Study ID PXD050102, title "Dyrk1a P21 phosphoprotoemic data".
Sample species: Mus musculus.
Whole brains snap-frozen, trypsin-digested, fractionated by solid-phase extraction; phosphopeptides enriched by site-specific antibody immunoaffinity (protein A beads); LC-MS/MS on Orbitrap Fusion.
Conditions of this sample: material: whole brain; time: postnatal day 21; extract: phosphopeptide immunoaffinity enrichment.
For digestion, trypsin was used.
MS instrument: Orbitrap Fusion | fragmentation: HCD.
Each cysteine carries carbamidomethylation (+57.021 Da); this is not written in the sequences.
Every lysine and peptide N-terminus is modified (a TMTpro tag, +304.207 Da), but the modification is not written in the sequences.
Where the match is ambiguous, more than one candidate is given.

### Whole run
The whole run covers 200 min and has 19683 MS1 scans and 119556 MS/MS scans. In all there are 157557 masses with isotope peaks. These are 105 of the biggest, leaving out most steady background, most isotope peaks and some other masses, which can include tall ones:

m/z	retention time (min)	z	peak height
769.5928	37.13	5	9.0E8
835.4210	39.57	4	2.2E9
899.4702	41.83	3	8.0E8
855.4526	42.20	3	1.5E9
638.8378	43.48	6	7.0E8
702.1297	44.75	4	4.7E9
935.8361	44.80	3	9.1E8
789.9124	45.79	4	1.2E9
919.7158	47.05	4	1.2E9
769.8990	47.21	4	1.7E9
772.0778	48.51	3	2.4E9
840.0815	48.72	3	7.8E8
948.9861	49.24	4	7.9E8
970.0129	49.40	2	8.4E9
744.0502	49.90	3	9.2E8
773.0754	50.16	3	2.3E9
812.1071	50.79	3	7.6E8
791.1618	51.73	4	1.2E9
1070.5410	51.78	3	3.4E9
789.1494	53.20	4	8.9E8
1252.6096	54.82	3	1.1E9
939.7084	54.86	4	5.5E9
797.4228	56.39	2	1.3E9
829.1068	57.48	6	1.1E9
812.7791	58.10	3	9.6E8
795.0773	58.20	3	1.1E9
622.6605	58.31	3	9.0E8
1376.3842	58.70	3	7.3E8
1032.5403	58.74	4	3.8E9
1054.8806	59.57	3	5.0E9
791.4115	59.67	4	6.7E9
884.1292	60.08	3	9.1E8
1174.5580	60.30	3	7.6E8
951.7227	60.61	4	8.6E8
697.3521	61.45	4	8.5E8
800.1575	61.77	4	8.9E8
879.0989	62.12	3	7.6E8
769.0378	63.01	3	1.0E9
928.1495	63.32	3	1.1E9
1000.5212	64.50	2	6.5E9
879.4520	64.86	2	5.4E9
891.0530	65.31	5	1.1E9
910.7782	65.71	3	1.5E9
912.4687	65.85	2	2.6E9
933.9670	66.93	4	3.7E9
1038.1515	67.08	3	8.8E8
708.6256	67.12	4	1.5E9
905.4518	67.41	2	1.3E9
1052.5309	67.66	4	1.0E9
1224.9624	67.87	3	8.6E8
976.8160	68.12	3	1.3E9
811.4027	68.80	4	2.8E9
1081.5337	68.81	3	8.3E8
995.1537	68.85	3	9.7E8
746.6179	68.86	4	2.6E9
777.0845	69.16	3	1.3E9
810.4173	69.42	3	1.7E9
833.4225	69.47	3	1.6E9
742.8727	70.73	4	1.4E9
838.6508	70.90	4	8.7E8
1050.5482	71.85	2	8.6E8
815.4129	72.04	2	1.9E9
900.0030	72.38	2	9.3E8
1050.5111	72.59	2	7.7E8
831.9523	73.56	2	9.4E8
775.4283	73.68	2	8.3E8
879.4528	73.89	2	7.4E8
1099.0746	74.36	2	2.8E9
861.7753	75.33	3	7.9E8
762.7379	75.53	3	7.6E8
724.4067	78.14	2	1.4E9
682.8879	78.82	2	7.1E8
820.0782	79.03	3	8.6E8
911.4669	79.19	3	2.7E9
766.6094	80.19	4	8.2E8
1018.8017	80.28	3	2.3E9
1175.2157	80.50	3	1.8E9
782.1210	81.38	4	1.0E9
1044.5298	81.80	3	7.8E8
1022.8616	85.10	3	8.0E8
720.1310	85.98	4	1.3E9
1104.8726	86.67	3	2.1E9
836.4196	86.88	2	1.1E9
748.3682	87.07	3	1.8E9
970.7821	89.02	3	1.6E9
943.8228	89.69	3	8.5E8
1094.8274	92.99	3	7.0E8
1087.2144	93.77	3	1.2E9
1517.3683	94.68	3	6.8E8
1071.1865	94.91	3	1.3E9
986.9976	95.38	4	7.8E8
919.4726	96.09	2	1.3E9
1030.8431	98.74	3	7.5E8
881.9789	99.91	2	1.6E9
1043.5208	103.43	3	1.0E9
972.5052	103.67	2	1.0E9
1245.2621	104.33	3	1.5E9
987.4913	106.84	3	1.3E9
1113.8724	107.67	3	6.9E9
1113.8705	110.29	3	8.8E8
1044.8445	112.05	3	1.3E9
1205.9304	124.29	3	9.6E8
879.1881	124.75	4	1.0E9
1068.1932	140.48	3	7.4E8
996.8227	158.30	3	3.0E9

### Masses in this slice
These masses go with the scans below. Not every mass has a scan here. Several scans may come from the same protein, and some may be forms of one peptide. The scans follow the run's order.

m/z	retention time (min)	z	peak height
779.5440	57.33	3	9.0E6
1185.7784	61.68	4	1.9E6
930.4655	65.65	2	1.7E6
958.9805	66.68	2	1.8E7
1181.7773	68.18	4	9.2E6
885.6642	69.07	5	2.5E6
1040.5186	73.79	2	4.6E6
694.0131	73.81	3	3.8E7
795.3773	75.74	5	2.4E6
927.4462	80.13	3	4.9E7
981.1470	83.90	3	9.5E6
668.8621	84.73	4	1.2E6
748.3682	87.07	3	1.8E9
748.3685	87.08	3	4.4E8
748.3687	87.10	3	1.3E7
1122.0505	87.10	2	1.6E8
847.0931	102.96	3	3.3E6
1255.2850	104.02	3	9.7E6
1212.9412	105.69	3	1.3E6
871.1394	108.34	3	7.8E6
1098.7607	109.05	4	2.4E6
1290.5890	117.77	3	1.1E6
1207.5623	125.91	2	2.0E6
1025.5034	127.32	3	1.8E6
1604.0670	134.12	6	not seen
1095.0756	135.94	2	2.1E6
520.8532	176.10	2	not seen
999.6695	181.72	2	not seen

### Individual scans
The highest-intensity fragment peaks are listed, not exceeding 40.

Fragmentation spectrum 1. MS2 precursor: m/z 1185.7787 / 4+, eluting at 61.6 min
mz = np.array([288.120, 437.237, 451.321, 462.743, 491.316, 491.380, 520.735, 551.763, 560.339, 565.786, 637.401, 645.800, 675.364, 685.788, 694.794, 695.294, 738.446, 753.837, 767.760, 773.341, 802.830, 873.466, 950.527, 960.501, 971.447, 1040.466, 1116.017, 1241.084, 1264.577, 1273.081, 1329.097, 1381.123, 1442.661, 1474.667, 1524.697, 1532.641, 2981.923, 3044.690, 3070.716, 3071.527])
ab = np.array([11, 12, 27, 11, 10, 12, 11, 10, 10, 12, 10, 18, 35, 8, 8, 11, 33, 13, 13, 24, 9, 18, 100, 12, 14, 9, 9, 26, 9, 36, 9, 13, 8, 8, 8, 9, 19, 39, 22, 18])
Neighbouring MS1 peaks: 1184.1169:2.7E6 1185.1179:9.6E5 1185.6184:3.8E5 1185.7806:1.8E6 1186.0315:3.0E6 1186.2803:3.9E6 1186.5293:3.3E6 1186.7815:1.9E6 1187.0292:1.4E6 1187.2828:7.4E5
Ion assignments: 451.321 is y1 +K, 637.401 is y2 +W, 738.446 is y3 +T, 950.527 is y5 +PD, 1273.081 is y20^2, 1474.667 is y24^2, 491.316 is b2 +SV, 773.341 is b4 +S(ph)D, 971.447 is b6 +PT, 1241.084 is y20-CH4SO^2, 1264.577 is y20-NH3^2, 1442.661 is y24-CH4SO^2, 560.339 is b3-H3PO4, 675.364 is b4-H3PO4, 873.466 is b6-H3PO4, 960.501 is b7-H3PO4, 1040.466 is b7-H2O, 288.120 is SEA internal
Suggested sequence: SVS(ph)DPTSCTSSEAVSTSQPAM(ox)AACQHQHSSTGDPDTWK
Match confidence: 0.90
Not ruled out: -
Protein: Protein ENTREP2 (Entrep2, Q6A044)

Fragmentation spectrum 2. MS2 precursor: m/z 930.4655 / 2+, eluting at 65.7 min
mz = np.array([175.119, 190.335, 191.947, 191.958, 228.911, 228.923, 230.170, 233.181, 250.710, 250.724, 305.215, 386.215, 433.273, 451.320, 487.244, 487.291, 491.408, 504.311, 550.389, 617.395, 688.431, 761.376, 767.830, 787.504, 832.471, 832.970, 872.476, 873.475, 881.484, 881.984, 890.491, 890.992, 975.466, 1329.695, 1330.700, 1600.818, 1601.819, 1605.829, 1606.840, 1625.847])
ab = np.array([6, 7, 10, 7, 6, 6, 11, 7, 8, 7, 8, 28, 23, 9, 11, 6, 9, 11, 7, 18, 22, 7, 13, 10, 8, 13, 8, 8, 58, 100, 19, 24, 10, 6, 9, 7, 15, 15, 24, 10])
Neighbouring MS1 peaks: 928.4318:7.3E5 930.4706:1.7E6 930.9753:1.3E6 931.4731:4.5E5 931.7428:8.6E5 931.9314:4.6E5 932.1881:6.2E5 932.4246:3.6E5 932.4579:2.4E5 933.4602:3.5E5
Ion assignments: 175.119 is y1 +R, 386.215 is y3 +PN, 433.273 is b1 +Q, 504.311 is b2 +A, 617.395 is b3 +L, 688.431 is b4 +A, 787.504 is b5 +V, 975.466 is y9-H3PO4, 1329.695 is y13-H3PO4, 881.484 is p-H3PO4^2, 305.215 is intact tag, 881.984 is p-H3PO4^2 isotope, 1330.700 is y13-H3PO4 isotope
Suggested sequence: QALAVGYQTAS(ph)PNR
Match confidence: 0.85
Not ruled out: QALAVGYQT(ph)ASPNR (prob. 0.15)
Protein: YEATS domain-containing protein 2 (Yeats2, Q3TUF7)

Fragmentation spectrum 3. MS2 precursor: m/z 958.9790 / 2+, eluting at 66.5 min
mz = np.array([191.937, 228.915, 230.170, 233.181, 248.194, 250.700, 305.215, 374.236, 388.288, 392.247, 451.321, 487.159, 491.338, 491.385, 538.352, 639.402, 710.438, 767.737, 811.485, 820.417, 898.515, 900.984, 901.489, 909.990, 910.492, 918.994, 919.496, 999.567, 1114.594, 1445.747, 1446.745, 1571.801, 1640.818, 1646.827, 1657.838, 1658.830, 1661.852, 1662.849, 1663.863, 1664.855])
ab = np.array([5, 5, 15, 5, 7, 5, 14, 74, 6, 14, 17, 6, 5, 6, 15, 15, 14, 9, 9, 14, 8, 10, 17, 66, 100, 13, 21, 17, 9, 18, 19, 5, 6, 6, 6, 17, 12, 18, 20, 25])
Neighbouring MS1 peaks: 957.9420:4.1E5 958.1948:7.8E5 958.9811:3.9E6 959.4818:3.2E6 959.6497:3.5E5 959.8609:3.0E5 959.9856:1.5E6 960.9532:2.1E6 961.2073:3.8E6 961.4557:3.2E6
Ion assignments: 451.321 is y1 +K, 538.352 is y2 +S, 639.402 is y3 +T, 710.438 is y4 +A, 811.485 is y5 +T, 898.515 is y6 +S, 999.567 is y7 +T, 1114.594 is y8 +D, 1445.747 is y11 +PSF, 820.417 is b5-H3PO4, 909.990 is p-H3PO4^2, 305.215 is intact tag, 910.492 is p-H3PO4^2 isotope, 1446.745 is y11 isotope
Suggested sequence: S(ph)PSFDTSTATSK
Match confidence: 0.95
Not ruled out: -
Protein: Protein dispatched homolog 2 (Disp2, Q8CIP5)

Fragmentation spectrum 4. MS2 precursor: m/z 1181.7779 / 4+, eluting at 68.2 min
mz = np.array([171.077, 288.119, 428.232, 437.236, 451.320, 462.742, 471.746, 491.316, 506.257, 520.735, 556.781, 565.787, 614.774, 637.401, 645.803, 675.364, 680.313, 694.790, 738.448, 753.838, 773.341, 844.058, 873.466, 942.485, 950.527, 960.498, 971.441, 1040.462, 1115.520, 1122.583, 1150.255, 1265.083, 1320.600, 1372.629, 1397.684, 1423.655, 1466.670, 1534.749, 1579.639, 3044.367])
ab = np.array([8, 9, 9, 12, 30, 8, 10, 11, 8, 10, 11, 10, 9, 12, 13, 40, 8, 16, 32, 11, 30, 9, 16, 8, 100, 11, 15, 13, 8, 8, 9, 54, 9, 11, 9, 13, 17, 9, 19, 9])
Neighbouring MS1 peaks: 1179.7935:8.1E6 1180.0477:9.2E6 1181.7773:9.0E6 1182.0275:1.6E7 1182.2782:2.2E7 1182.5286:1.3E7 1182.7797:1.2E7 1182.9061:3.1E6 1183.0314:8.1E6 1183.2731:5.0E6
Against scan 1, the neutral mass is about 16.00 Da lighter. Recurring here: scan 1's b2, b4, b6, y1, y2, y3 and y5. Shifted by that mass, divided by the ion's charge: that scan's y20^2 to 1265.083, y24^2 to 1466.670.
Ion assignments: 451.320 is y1 +K, 637.401 is y2 +W, 738.448 is y3 +T, 950.527 is y5 +PD, 1122.583 is y7 +GD, 1397.684 is y10 +SST, 1534.749 is y11 +H, 1115.520 is y17^2, 1265.083 is y20^2 +PAM, 1372.629 is y22^2 +SQ, 1466.670 is y24^2 +ST, 491.316 is b2 +SV, 773.341 is b4 +S(ph)D, 971.441 is b6 +PT, 1320.600 is y21-NH3^2, 675.364 is b4-H3PO4, 873.466 is b6-H3PO4, 960.498 is b7-H3PO4, 1040.462 is b7-H2O, 288.119 is SEA internal
Suggested sequence: SVS(ph)DPTSCTSSEAVSTSQPAMAACQHQHSSTGDPDTWK
Match confidence: 0.90
Not ruled out: -
Protein: Protein ENTREP2 (Entrep2, Q6A044)

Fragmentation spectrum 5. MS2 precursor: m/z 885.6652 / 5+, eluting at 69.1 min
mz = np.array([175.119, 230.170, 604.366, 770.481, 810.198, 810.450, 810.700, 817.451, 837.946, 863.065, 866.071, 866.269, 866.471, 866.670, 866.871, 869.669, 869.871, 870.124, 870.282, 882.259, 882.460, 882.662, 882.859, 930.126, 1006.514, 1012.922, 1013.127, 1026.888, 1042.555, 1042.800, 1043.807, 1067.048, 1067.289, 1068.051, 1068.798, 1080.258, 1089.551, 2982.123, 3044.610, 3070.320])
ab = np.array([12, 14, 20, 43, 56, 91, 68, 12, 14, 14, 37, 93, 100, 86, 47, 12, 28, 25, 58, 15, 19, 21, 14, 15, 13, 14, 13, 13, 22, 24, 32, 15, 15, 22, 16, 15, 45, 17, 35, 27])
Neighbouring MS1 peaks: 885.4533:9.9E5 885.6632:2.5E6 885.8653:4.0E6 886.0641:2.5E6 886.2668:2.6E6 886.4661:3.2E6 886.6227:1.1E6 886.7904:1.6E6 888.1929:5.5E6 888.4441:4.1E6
Ion assignments: 175.119 is y1 +R, 770.481 is y11^2, 604.366 is y13^3 +RD, 817.451 is y19^3, 1089.551 is b8-H3PO4, 866.071 is p-H3PO4^5, 882.259 is p-NH3^5, 866.269 is p-H3PO4^5 isotope, 866.471 is p-H3PO4^5 2nd isotope, 866.670 is p-H3PO4^5 3rd isotope, 882.460 is p-NH3^5 isotope, 882.662 is p-NH3^5 2nd isotope, 882.859 is p-NH3^5 3rd isotope
Suggested sequence: VS(ph)NAESNTPKEEPSNPEDRDPQVLLKPEGVR
Match confidence: 0.25
Not ruled out: VSNAESNT(ph)PKEEPSNPEDRDPQVLLKPEGVR (prob. 0.20); VSNAESNTPKEEPS(ph)NPEDRDPQVLLKPEGVR (prob. 0.10); anything else (prob. 0.45)
Protein: Fibroblast growth factor receptor substrate 2 (Frs2, Q8C180), if the peptide is right

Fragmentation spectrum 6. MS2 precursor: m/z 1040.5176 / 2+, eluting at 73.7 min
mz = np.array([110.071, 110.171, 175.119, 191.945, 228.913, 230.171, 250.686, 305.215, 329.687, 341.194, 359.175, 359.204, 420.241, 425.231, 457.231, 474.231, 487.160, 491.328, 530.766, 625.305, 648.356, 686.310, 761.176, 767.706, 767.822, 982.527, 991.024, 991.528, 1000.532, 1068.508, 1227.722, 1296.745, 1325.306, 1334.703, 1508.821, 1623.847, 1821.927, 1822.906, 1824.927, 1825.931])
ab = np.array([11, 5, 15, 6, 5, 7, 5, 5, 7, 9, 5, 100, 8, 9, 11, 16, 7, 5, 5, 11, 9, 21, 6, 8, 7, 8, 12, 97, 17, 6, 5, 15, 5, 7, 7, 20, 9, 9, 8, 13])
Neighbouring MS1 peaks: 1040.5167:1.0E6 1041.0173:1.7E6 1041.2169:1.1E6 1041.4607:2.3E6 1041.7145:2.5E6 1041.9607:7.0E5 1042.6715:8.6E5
Ion assignments: 175.119 is y1 +R, 359.204 is y3 +PS, 474.231 is y4 +D, 686.310 is y6 +PD, 420.241 is b1 +D, 648.356 is b3 +LD, 1227.722 is b5 +FK, 341.194 is y3-H2O, 1334.703 is y9-H3PO4, 1296.745 is b6-H3PO4, 1508.821 is b8-H3PO4, 1623.847 is b9-H3PO4, 991.528 is p-H3PO4^2, 305.215 is intact tag
Suggested sequence: DLDFKS(ph)PDDPSR
Match confidence: 0.99
Not ruled out: -
Protein: Alpha-enolase (Eno1, P17182)

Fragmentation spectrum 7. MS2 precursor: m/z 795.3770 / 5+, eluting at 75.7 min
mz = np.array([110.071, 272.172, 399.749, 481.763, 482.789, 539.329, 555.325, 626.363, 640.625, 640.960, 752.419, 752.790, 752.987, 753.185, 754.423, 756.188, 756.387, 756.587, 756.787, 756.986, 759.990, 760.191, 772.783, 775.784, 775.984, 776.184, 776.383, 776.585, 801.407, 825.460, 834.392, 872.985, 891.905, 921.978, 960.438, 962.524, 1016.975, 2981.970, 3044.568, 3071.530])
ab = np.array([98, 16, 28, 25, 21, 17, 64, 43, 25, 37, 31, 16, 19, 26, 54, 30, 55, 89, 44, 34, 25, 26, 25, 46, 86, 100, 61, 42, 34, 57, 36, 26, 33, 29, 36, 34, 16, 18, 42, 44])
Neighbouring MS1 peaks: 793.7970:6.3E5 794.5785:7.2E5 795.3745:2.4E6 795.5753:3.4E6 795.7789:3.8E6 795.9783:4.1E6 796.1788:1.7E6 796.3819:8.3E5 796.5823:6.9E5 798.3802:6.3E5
Ion assignments: 272.172 is y2 +PR, 555.325 is y5 +PVS, 626.363 is y6 +A, 754.423 is y7 +Q, 825.460 is y8 +A, 962.524 is y9 +H, 481.763 is y9^2, 834.392 is y15^2, 891.905 is y16^2 +D, 960.438 is y17^2 +H, 640.625 is y17^3, 1016.975 is y18^2 +I, 399.749 is b4^2, 482.789 is b6-H3PO4^2, 539.329 is b7-H3PO4^2, 801.407 is b11-H3PO4^2, 921.978 is b13-H3PO4^2, 775.784 is p-H3PO4^5, 110.071 is imm H, 640.960 is y17^3 isotope, 775.984 is p-H3PO4^5 isotope, 776.184 is p-H3PO4^5 2nd isotope, 776.383 is p-H3PO4^5 3rd isotope
Suggested sequence: LSHRPS(ph)ILS(ph)EDLQIHDGSCCLQHAQAPVSPR
Match confidence: 0.80
Not ruled out: LS(ph)HRPSILS(ph)EDLQIHDGSCCLQHAQAPVSPR (prob. 0.05)
Protein: Protein dispatched homolog 2 (Disp2, Q8CIP5)

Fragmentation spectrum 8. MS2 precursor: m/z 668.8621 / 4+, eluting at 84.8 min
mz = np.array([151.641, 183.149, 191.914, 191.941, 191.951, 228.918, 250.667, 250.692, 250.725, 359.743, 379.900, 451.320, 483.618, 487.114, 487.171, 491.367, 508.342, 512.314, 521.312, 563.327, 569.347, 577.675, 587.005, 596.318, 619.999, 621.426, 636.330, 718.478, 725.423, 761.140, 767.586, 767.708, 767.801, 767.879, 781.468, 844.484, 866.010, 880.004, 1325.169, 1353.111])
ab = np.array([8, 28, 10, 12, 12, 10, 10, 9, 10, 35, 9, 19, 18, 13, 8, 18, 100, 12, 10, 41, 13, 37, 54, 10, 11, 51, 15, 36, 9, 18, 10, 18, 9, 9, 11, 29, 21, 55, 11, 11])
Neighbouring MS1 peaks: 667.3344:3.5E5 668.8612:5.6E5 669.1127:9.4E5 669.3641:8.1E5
Ion assignments: 451.320 is y1 +K, 508.342 is y2 +G, 621.426 is y3 +L, 718.478 is y4 +P, 359.743 is y4^2, 569.347 is b4^2, 379.900 is b4^3, 781.468 is b8-H3PO4^2
Suggested sequence: RKEDELS(ph)IGS(ph)APLGK
Match confidence: 0.90
Not ruled out: -
Protein: Intermembrane lipid transfer protein VPS13B (Vps13b, Q80TY5)

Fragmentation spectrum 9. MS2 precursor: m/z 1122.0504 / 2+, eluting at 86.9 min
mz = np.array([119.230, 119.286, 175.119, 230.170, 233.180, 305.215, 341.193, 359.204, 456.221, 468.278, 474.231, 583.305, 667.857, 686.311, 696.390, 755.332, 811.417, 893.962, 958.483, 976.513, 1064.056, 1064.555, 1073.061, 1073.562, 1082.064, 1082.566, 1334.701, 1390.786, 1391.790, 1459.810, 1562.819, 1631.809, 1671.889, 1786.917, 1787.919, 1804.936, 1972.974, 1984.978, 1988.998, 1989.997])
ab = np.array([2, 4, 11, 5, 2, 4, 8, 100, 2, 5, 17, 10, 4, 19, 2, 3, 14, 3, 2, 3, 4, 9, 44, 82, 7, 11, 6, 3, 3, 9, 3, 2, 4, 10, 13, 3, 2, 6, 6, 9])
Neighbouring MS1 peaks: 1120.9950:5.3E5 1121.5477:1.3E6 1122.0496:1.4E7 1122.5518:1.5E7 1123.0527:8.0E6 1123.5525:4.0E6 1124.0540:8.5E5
Against scan 6, the neutral mass is about 163.07 Da heavier. Shared peaks include scan 6's y1, y3, y4 and y6. Moved by the same mass: scan 6's b1 to 583.305 (b2 here), b3 to 811.417 (b4 here), b5 to 1390.786 (b6 here).
Ion assignments: 175.119 is y1 +R, 359.204 is y3 +PS, 474.231 is y4 +D, 686.311 is y6 +PD, 468.278 is b1 +Y, 583.305 is b2 +D, 696.390 is b3 +L, 811.417 is b4 +D, 958.483 is b5 +F, 1390.786 is b6 +K, 341.193 is y3-H2O, 456.221 is y4-H2O, 755.332 is y7-H3PO4, 1334.701 is y9-H3PO4, 667.857 is y9-H3PO4^2, 1562.819 is y11-H3PO4, 1459.810 is b7-H3PO4, 1671.889 is b9-H3PO4, 1786.917 is b10-H3PO4, 893.962 is b10-H3PO4^2, 1073.061 is p-H3PO4^2, 305.215 is intact tag, 1073.562 is p-H3PO4^2 isotope, 1391.790 is b6 isotope, 1787.919 is b10-H3PO4 isotope
Suggested sequence: YDLDFKS(ph)PDDPSR
Match confidence: 0.99
Not ruled out: -
Protein: Alpha-enolase (Eno1, P17182)

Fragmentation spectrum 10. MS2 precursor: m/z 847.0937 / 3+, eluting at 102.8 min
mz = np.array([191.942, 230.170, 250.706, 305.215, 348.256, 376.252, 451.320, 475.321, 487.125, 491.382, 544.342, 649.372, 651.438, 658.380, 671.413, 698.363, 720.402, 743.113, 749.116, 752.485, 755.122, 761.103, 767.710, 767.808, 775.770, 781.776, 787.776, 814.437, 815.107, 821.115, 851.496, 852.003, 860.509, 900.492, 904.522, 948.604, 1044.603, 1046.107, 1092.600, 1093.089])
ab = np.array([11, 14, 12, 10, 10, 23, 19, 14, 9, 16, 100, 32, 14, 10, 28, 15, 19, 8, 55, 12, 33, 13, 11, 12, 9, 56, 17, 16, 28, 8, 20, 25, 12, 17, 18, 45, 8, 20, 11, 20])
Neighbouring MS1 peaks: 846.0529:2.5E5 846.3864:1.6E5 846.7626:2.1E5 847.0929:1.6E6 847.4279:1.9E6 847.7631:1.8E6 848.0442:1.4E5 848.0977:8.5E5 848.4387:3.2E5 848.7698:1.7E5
Ion assignments: 451.320 is y1 +K, 651.438 is y3 +SL, 752.485 is y4 +T, 948.604 is y6 +PV, 720.402 is y10^2, 376.252 is b1 +A, 475.321 is b2 +V, 671.413 is y10-H3PO4^2, 900.492 is y14-H3PO4^2, 544.342 is b3-H3PO4, 348.256 is a1, 814.437 is p-H3PO4^3, 305.215 is intact tag
Suggested sequence: AVS(ph)PPPS(ph)PRAS(ph)PVTSLK
Match confidence: 0.99
Not ruled out: -
Protein: Trinucleotide repeat-containing gene 18 protein (Tnrc18, Q80WC3)

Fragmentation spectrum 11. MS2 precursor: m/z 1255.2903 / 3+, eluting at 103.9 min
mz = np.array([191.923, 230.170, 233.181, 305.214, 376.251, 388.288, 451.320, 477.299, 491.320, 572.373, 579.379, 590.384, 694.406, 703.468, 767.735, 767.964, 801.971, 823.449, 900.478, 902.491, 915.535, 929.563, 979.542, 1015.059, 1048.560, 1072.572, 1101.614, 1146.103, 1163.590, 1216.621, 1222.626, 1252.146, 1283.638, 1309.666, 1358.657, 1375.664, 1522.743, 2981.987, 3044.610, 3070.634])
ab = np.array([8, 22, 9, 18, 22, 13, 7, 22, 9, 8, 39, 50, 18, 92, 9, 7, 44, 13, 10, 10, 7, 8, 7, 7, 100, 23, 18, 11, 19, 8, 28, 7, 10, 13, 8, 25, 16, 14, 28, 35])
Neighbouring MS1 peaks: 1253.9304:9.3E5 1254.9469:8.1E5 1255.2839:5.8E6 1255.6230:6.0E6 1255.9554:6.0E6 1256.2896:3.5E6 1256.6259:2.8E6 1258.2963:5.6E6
Ion assignments: 579.379 is y2 +KQ, 694.406 is y3 +D, 823.449 is y4 +E, 1048.560 is y6 +PQ, 1163.590 is y7 +D, 1375.664 is y9 +PD, 1522.743 is y10 +F, 376.251 is b1 +A, 477.299 is b2 +T, 590.384 is b3 +L, 703.468 is b4 +L, 929.563 is b6 +PE, 1101.614 is b8 +GD, 1358.657 is b19^2, 572.373 is b3-H2O, 801.971 is b10-H3PO4^2, 979.542 is b13-H3PO4^2, 1015.059 is b14-H3PO4^2, 1072.572 is b15-H3PO4^2, 1146.103 is b16-H3PO4^2, 1252.146 is b18-H3PO4^2, 1309.666 is b19-H3PO4^2, 1222.626 is p-H3PO4^3, 902.491 is PQEDK internal, 305.214 is intact tag
Suggested sequence: ATLLPEGDKS(ph)PEEADFPDDPQEDKQ
Match confidence: 0.99
Not ruled out: -
Protein: Proline-rich protein 15 (Prr15, Q9D1T5)

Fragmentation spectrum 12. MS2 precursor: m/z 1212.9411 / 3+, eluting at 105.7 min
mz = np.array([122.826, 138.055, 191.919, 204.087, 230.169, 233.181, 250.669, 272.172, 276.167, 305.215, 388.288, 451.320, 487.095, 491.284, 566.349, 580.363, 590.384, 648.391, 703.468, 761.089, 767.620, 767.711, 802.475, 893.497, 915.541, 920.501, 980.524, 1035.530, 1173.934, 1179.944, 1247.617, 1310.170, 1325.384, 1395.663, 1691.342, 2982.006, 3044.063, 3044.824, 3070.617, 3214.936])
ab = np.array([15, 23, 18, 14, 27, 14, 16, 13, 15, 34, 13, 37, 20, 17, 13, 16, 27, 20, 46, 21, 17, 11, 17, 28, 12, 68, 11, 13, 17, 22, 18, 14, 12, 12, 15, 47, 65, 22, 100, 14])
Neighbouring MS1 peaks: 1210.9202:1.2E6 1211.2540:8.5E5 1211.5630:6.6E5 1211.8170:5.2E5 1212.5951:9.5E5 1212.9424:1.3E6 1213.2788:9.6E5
Ion assignments: 451.320 is y1 +K, 566.349 is y2 +D, 920.501 is y5 +PQE, 1035.530 is y6 +D, 1247.617 is y8 +PD, 590.384 is b3 +ATL, 703.468 is b4 +L, 1179.944 is p-H3PO4^3, 305.215 is intact tag
Suggested sequence: ATLLPEGDKS(ph)PEEADFPDDPQEDK as its M+1 isotope
Match confidence: 0.90
Not ruled out: -
Protein: Proline-rich protein 15 (Prr15, Q9D1T5)

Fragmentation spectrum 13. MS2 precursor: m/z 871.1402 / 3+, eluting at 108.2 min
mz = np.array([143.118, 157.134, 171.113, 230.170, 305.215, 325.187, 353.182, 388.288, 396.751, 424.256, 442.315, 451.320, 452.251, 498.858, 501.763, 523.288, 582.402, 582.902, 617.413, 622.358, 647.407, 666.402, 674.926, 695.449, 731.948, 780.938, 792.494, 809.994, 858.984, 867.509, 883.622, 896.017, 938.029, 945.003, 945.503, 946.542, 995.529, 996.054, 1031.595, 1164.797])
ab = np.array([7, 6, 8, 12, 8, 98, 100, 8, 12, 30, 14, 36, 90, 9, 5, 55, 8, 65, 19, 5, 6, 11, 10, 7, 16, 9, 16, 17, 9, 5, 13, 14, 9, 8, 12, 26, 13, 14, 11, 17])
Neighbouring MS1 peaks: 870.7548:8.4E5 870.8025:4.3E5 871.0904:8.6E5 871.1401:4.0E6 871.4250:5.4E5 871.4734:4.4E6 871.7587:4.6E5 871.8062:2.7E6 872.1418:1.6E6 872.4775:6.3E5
Ion assignments: 451.320 is y1 +K, 883.622 is y2 +K, 442.315 is y2^2, 498.858 is y3^2 +I, 1164.797 is y5 +PA, 582.902 is y5^2, 305.215 is intact tag
Suggested sequence: T(ph)FDPMAFNHPAIKK as its M+2 isotope
Match confidence: 0.25
Not ruled out: T(ph)FDPMAFN(deam)HPAIKK as its M+1 isotope (prob. 0.20); anything else (prob. 0.55)
Protein: YEATS domain-containing protein 2 (Yeats2, Q3TUF7), if the peptide is right

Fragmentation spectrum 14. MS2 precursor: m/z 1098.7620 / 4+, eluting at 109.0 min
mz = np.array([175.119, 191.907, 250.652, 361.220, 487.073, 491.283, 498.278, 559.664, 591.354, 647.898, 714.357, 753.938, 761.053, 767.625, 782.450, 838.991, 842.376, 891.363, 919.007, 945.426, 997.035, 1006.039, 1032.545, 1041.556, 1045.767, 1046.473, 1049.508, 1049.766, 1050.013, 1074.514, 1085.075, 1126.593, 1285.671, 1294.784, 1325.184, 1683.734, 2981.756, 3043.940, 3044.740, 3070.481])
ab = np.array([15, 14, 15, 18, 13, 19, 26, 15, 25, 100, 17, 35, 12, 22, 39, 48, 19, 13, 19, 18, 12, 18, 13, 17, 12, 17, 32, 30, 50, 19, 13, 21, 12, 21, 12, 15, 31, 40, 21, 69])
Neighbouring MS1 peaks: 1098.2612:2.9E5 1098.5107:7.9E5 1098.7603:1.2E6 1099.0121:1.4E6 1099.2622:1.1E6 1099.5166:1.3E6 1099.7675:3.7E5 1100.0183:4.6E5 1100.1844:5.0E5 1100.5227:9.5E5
Ion assignments: 175.119 is y1 +R, 361.220 is y3 +SV, 498.278 is y4 +H, 714.357 is y6 +SE, 945.426 is y8 +CA, 1046.473 is y9 +T, 591.354 is b5^2, 1294.784 is b6 +L, 647.898 is b6^2, 753.938 is b8^2 +PD, 782.450 is b9^2 +G, 838.991 is b10^2 +L, 919.007 is b11^2 +C, 1006.039 is b13^2 +SS, 1041.556 is b14^2 +A, 1085.075 is b15^2 +S, 891.363 is y16-H3PO4^2, 997.035 is b13-H2O^2, 1032.545 is b14-H2O^2, 1126.593 is b16-H2O^2
Suggested sequence: SKVEELPDGLCSSASTLEGLS(ph)VS(ph)DDTCASEHSVR as its M+1 isotope
Match confidence: 0.65
Not ruled out: SKVEELPDGLCSSAST(ph)LEGLSVS(ph)DDTCASEHSVR as its M+1 isotope (prob. 0.05); SKVEELPDGLCSSAST(ph)LEGLS(ph)VSDDTCASEHSVR as its M+1 isotope (prob. 0.05); anything else (prob. 0.25)
Protein: Protein dispatched homolog 2 (Disp2, Q8CIP5), if the peptide is right

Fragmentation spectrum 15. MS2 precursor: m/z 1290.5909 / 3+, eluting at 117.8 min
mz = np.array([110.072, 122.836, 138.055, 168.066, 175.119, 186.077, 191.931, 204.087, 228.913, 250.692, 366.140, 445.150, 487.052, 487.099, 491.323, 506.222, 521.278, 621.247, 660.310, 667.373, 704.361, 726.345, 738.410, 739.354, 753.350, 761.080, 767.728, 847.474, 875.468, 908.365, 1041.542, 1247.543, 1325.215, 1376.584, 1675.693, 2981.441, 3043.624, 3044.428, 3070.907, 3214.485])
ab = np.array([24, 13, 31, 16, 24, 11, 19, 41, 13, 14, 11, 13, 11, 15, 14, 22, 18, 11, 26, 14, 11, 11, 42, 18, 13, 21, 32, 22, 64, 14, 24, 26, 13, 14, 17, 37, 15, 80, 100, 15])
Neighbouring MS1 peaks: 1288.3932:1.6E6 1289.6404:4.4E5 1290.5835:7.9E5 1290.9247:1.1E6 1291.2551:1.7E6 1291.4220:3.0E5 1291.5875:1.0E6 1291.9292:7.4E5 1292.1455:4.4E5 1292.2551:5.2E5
Ion assignments: 175.119 is y1 +R, 506.222 is y4 +SED, 621.247 is y5 +D, 908.365 is y8 +GTE, 1247.543 is y11 +PLE, 1376.584 is y12 +E, 1675.693 is y15 +PSD, 667.373 is b4, 738.410 is b5 +A, 875.468 is b6 +H, 1041.542 is b8-H3PO4, 521.278 is b8-H3PO4^2, 660.310 is b10-H2O^2, 753.350 is b11-H2O^2, 847.474 is a6, 110.072 is imm H
Suggested sequence: GTGFAHPS(ph)PTWPSVSISTPSDEPLEGTEDSEDR
Match confidence: 0.85
Not ruled out: anything else (prob. 0.15)
Protein: ETS translocation variant 3 (Etv3, Q8R4Z4)

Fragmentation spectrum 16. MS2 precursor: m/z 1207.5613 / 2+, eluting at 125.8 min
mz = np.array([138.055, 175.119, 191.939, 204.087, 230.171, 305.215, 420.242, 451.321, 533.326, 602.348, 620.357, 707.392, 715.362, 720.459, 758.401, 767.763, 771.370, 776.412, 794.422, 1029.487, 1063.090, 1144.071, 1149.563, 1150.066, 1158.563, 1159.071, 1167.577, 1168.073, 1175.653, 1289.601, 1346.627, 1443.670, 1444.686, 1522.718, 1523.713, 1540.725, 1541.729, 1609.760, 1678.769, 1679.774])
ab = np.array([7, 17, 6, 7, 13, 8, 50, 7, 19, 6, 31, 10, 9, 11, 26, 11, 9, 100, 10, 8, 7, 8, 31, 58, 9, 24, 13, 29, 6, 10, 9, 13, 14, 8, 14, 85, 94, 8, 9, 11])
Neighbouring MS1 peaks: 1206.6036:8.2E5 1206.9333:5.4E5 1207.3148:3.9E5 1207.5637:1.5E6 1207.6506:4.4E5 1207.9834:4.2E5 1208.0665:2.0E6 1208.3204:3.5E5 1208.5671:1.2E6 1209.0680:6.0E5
Ion assignments: 175.119 is y1 +R, 715.362 is y5, 1029.487 is y8 +GQE, 1289.601 is y10 +PY, 1346.627 is y11 +G, 1443.670 is y12 +P, 1540.725 is y13 +P, 420.242 is b1 +D, 533.326 is b2 +L, 620.357 is b3 +S, 707.392 is b4 +S, 1522.718 is y13-H2O, 1523.713 is y13-NH3, 1609.760 is y14-H3PO4, 602.348 is b3-H2O, 776.412 is b5-H3PO4, 1158.563 is p-H3PO4^2, 305.215 is intact tag, 1444.686 is y12 isotope, 1541.729 is y13 isotope
Suggested sequence: DLSSS(ph)PPGPYGQEMYVFR
Match confidence: 0.99
Not ruled out: -
Protein: 5'-AMP-activated protein kinase subunit beta-2 (Prkab2, Q6PAM0)

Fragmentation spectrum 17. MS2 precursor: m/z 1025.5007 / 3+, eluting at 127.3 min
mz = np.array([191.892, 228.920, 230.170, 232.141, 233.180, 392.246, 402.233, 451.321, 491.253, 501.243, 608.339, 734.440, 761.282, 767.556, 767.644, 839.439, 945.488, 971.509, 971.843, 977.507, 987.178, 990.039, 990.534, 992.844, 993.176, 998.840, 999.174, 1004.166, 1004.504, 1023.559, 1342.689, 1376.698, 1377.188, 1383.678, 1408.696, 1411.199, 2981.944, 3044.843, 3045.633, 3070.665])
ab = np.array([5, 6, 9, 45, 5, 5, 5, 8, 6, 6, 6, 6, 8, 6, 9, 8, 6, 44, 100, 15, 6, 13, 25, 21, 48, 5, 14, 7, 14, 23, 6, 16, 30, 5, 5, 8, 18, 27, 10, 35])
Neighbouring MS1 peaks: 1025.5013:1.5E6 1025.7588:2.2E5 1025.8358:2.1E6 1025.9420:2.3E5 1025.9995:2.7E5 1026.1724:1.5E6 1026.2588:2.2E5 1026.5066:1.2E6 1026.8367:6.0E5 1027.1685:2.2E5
Ion assignments: 232.141 is y2 +GR, 501.243 is y5 +GPD, 839.439 is y8 +PLQ, 1023.559 is y10 +AL, 990.039 is y18^2, 392.246 is b1 +S, 608.339 is b3-H3PO4, 992.844 is p-H3PO4^3, 1004.166 is p-CH4SO^3, 990.534 is y18^2 isotope, 993.176 is p-H3PO4^3 isotope, 1004.504 is p-CH4SO^3 isotope
Suggested sequence: SFS(ph)M(ox)QDLTLIRDEDALPLQGPDGR
Match confidence: 0.85
Not ruled out: anything else (prob. 0.15)
Protein: Receptor expression-enhancing protein 2 (Reep2, Q8VCD6)

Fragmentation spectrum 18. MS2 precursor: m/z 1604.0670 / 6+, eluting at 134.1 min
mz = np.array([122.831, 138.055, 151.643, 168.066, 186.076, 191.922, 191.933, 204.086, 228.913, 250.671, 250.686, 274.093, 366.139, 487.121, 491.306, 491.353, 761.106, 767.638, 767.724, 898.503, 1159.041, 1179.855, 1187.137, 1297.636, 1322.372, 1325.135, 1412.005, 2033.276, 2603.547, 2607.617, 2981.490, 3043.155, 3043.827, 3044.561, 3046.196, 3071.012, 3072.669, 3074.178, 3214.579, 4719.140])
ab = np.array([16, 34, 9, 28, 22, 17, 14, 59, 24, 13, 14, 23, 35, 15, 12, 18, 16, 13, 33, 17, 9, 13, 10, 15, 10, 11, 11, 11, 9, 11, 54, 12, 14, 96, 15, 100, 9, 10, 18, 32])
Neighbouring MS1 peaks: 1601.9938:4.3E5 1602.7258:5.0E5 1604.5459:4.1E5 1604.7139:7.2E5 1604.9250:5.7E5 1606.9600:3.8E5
Ion assignments: -
Suggested sequence: none found

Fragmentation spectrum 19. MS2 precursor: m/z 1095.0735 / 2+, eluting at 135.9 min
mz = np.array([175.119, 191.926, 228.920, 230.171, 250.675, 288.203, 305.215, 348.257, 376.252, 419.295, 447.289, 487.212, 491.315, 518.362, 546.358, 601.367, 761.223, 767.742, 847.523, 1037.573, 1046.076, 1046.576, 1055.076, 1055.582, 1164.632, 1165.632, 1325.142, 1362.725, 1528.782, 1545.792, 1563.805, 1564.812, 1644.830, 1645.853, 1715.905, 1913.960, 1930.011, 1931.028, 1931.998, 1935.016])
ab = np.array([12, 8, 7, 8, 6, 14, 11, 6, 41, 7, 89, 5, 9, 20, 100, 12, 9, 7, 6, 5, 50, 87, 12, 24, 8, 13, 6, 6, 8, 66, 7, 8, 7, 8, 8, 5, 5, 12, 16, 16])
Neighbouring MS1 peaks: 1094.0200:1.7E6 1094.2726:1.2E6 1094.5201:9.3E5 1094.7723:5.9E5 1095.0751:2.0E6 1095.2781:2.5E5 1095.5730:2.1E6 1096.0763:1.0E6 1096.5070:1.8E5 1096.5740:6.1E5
Ion assignments: 175.119 is y1 +R, 288.203 is y2 +L, 601.367 is y5 +ALE, 1164.632 is y10, 376.252 is b1 +A, 447.289 is b2 +A, 546.358 is b3 +V, 1545.792 is y15-H3PO4, 1715.905 is y17-H3PO4, 348.257 is a1, 419.295 is a2, 518.362 is a3, 1046.076 is p-H3PO4^2, 305.215 is intact tag, 1046.576 is p-H3PO4^2 isotope
Suggested sequence: AAVPS(ph)GASTGIYEALELR
Match confidence: 0.60
Not ruled out: AAVPSGAS(ph)TGIYEALELR (prob. 0.30)
Protein: Alpha-enolase (Eno1, P17182) (or a close relative)

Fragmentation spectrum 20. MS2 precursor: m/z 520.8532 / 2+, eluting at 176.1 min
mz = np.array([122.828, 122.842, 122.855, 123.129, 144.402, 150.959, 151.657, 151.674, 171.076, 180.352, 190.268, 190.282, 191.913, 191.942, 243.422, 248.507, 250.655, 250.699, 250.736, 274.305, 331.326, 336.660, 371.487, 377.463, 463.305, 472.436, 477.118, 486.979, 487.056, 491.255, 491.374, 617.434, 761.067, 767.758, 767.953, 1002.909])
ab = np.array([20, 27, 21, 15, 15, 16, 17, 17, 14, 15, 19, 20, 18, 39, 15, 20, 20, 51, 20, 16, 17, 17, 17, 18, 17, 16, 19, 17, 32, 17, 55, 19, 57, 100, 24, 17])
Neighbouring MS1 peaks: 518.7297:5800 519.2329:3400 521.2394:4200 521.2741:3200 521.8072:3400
Ion assignments: -
Suggested sequence: unknown

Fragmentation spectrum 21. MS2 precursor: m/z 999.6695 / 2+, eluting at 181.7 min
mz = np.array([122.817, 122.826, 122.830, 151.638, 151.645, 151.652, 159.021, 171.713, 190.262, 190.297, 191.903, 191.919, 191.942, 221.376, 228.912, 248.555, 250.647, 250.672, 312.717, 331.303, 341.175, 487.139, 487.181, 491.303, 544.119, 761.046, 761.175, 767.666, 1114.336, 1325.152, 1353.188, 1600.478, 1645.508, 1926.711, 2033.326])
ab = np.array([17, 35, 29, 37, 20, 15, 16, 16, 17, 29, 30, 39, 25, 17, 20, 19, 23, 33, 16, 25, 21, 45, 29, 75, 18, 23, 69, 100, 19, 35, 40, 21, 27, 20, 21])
Ion assignments: -
Suggested sequence: unknown

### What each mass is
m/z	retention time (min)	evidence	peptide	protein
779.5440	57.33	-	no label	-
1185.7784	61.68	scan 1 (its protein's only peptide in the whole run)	SVS(ph)DPTSCTSSEAVSTSQPAM(ox)AACQHQHSSTGDPDTWK	Entrep2 (rests on one peptide)
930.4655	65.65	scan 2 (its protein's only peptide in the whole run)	QALAVGYQTAS(ph)PNR (site uncertain)	Yeats2 (rests on one peptide)
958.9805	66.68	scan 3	S(ph)PSFDTSTATSK	Disp2
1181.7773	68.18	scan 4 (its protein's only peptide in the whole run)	SVS(ph)DPTSCTSSEAVSTSQPAMAACQHQHSSTGDPDTWK	Entrep2 (rests on one peptide)
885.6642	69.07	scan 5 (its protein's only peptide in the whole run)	VS(ph)NAESNTPKEEPSNPEDRDPQVLLKPEGVR (only a guess)	Frs2, if the peptide is right (rests on one peptide)
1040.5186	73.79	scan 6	DLDFKS(ph)PDDPSR	Eno1
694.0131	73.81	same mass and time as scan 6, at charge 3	DLDFKS(ph)PDDPSR	Eno1
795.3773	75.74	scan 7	LSHRPS(ph)ILS(ph)EDLQIHDGSCCLQHAQAPVSPR (site uncertain)	Disp2
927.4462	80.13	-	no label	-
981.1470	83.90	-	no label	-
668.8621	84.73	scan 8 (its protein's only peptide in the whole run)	RKEDELS(ph)IGS(ph)APLGK	Vps13b (rests on one peptide)
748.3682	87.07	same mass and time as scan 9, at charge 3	YDLDFKS(ph)PDDPSR	Eno1
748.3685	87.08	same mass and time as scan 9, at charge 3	YDLDFKS(ph)PDDPSR	Eno1
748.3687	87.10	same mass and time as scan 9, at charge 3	YDLDFKS(ph)PDDPSR	Eno1
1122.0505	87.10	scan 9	YDLDFKS(ph)PDDPSR	Eno1
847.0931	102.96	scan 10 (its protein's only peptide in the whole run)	AVS(ph)PPPS(ph)PRAS(ph)PVTSLK	Tnrc18 (rests on one peptide)
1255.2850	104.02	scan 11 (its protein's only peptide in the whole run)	ATLLPEGDKS(ph)PEEADFPDDPQEDKQ	Prr15 (rests on one peptide)
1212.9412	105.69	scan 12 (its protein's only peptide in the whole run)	ATLLPEGDKS(ph)PEEADFPDDPQEDK as its M+1 isotope	Prr15 (rests on one peptide)
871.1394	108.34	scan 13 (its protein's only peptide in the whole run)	T(ph)FDPMAFNHPAIKK as its M+2 isotope (only a guess)	Yeats2, if the peptide is right (rests on one peptide)
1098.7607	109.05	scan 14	SKVEELPDGLCSSASTLEGLS(ph)VS(ph)DDTCASEHSVR as its M+1 isotope (uncertain)	Disp2, if the peptide is right
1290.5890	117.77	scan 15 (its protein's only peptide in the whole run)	GTGFAHPS(ph)PTWPSVSISTPSDEPLEGTEDSEDR	Etv3 (rests on one peptide)
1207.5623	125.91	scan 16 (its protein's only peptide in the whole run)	DLSSS(ph)PPGPYGQEMYVFR	Prkab2 (rests on one peptide)
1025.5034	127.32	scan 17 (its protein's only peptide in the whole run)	SFS(ph)M(ox)QDLTLIRDEDALPLQGPDGR	Reep2 (rests on one peptide)
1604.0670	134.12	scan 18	no label	-
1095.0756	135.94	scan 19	AAVPS(ph)GASTGIYEALELR (site uncertain)	Eno1 (or a close relative)
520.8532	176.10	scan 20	no label	-
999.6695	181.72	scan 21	no label	-

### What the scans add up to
- Scans 3 and 7: 2 peptides of Protein dispatched homolog 2 (Disp2, Q8CIP5). These scans cover residues 1119-1161 of its 1345 residues. Scan 14 may belong here too.
- Scans 6, 9 and 19: 3 peptides of Alpha-enolase (Eno1, P17182). These scans cover residues 33-50 and 257-269 of its 434 residues. 1 of the peptides could also come from a close relative.
- Scans 11 and 12: 2 peptides of Proline-rich protein 15 (Prr15, Q9D1T5). These scans cover residues 98-122 of its 122 residues.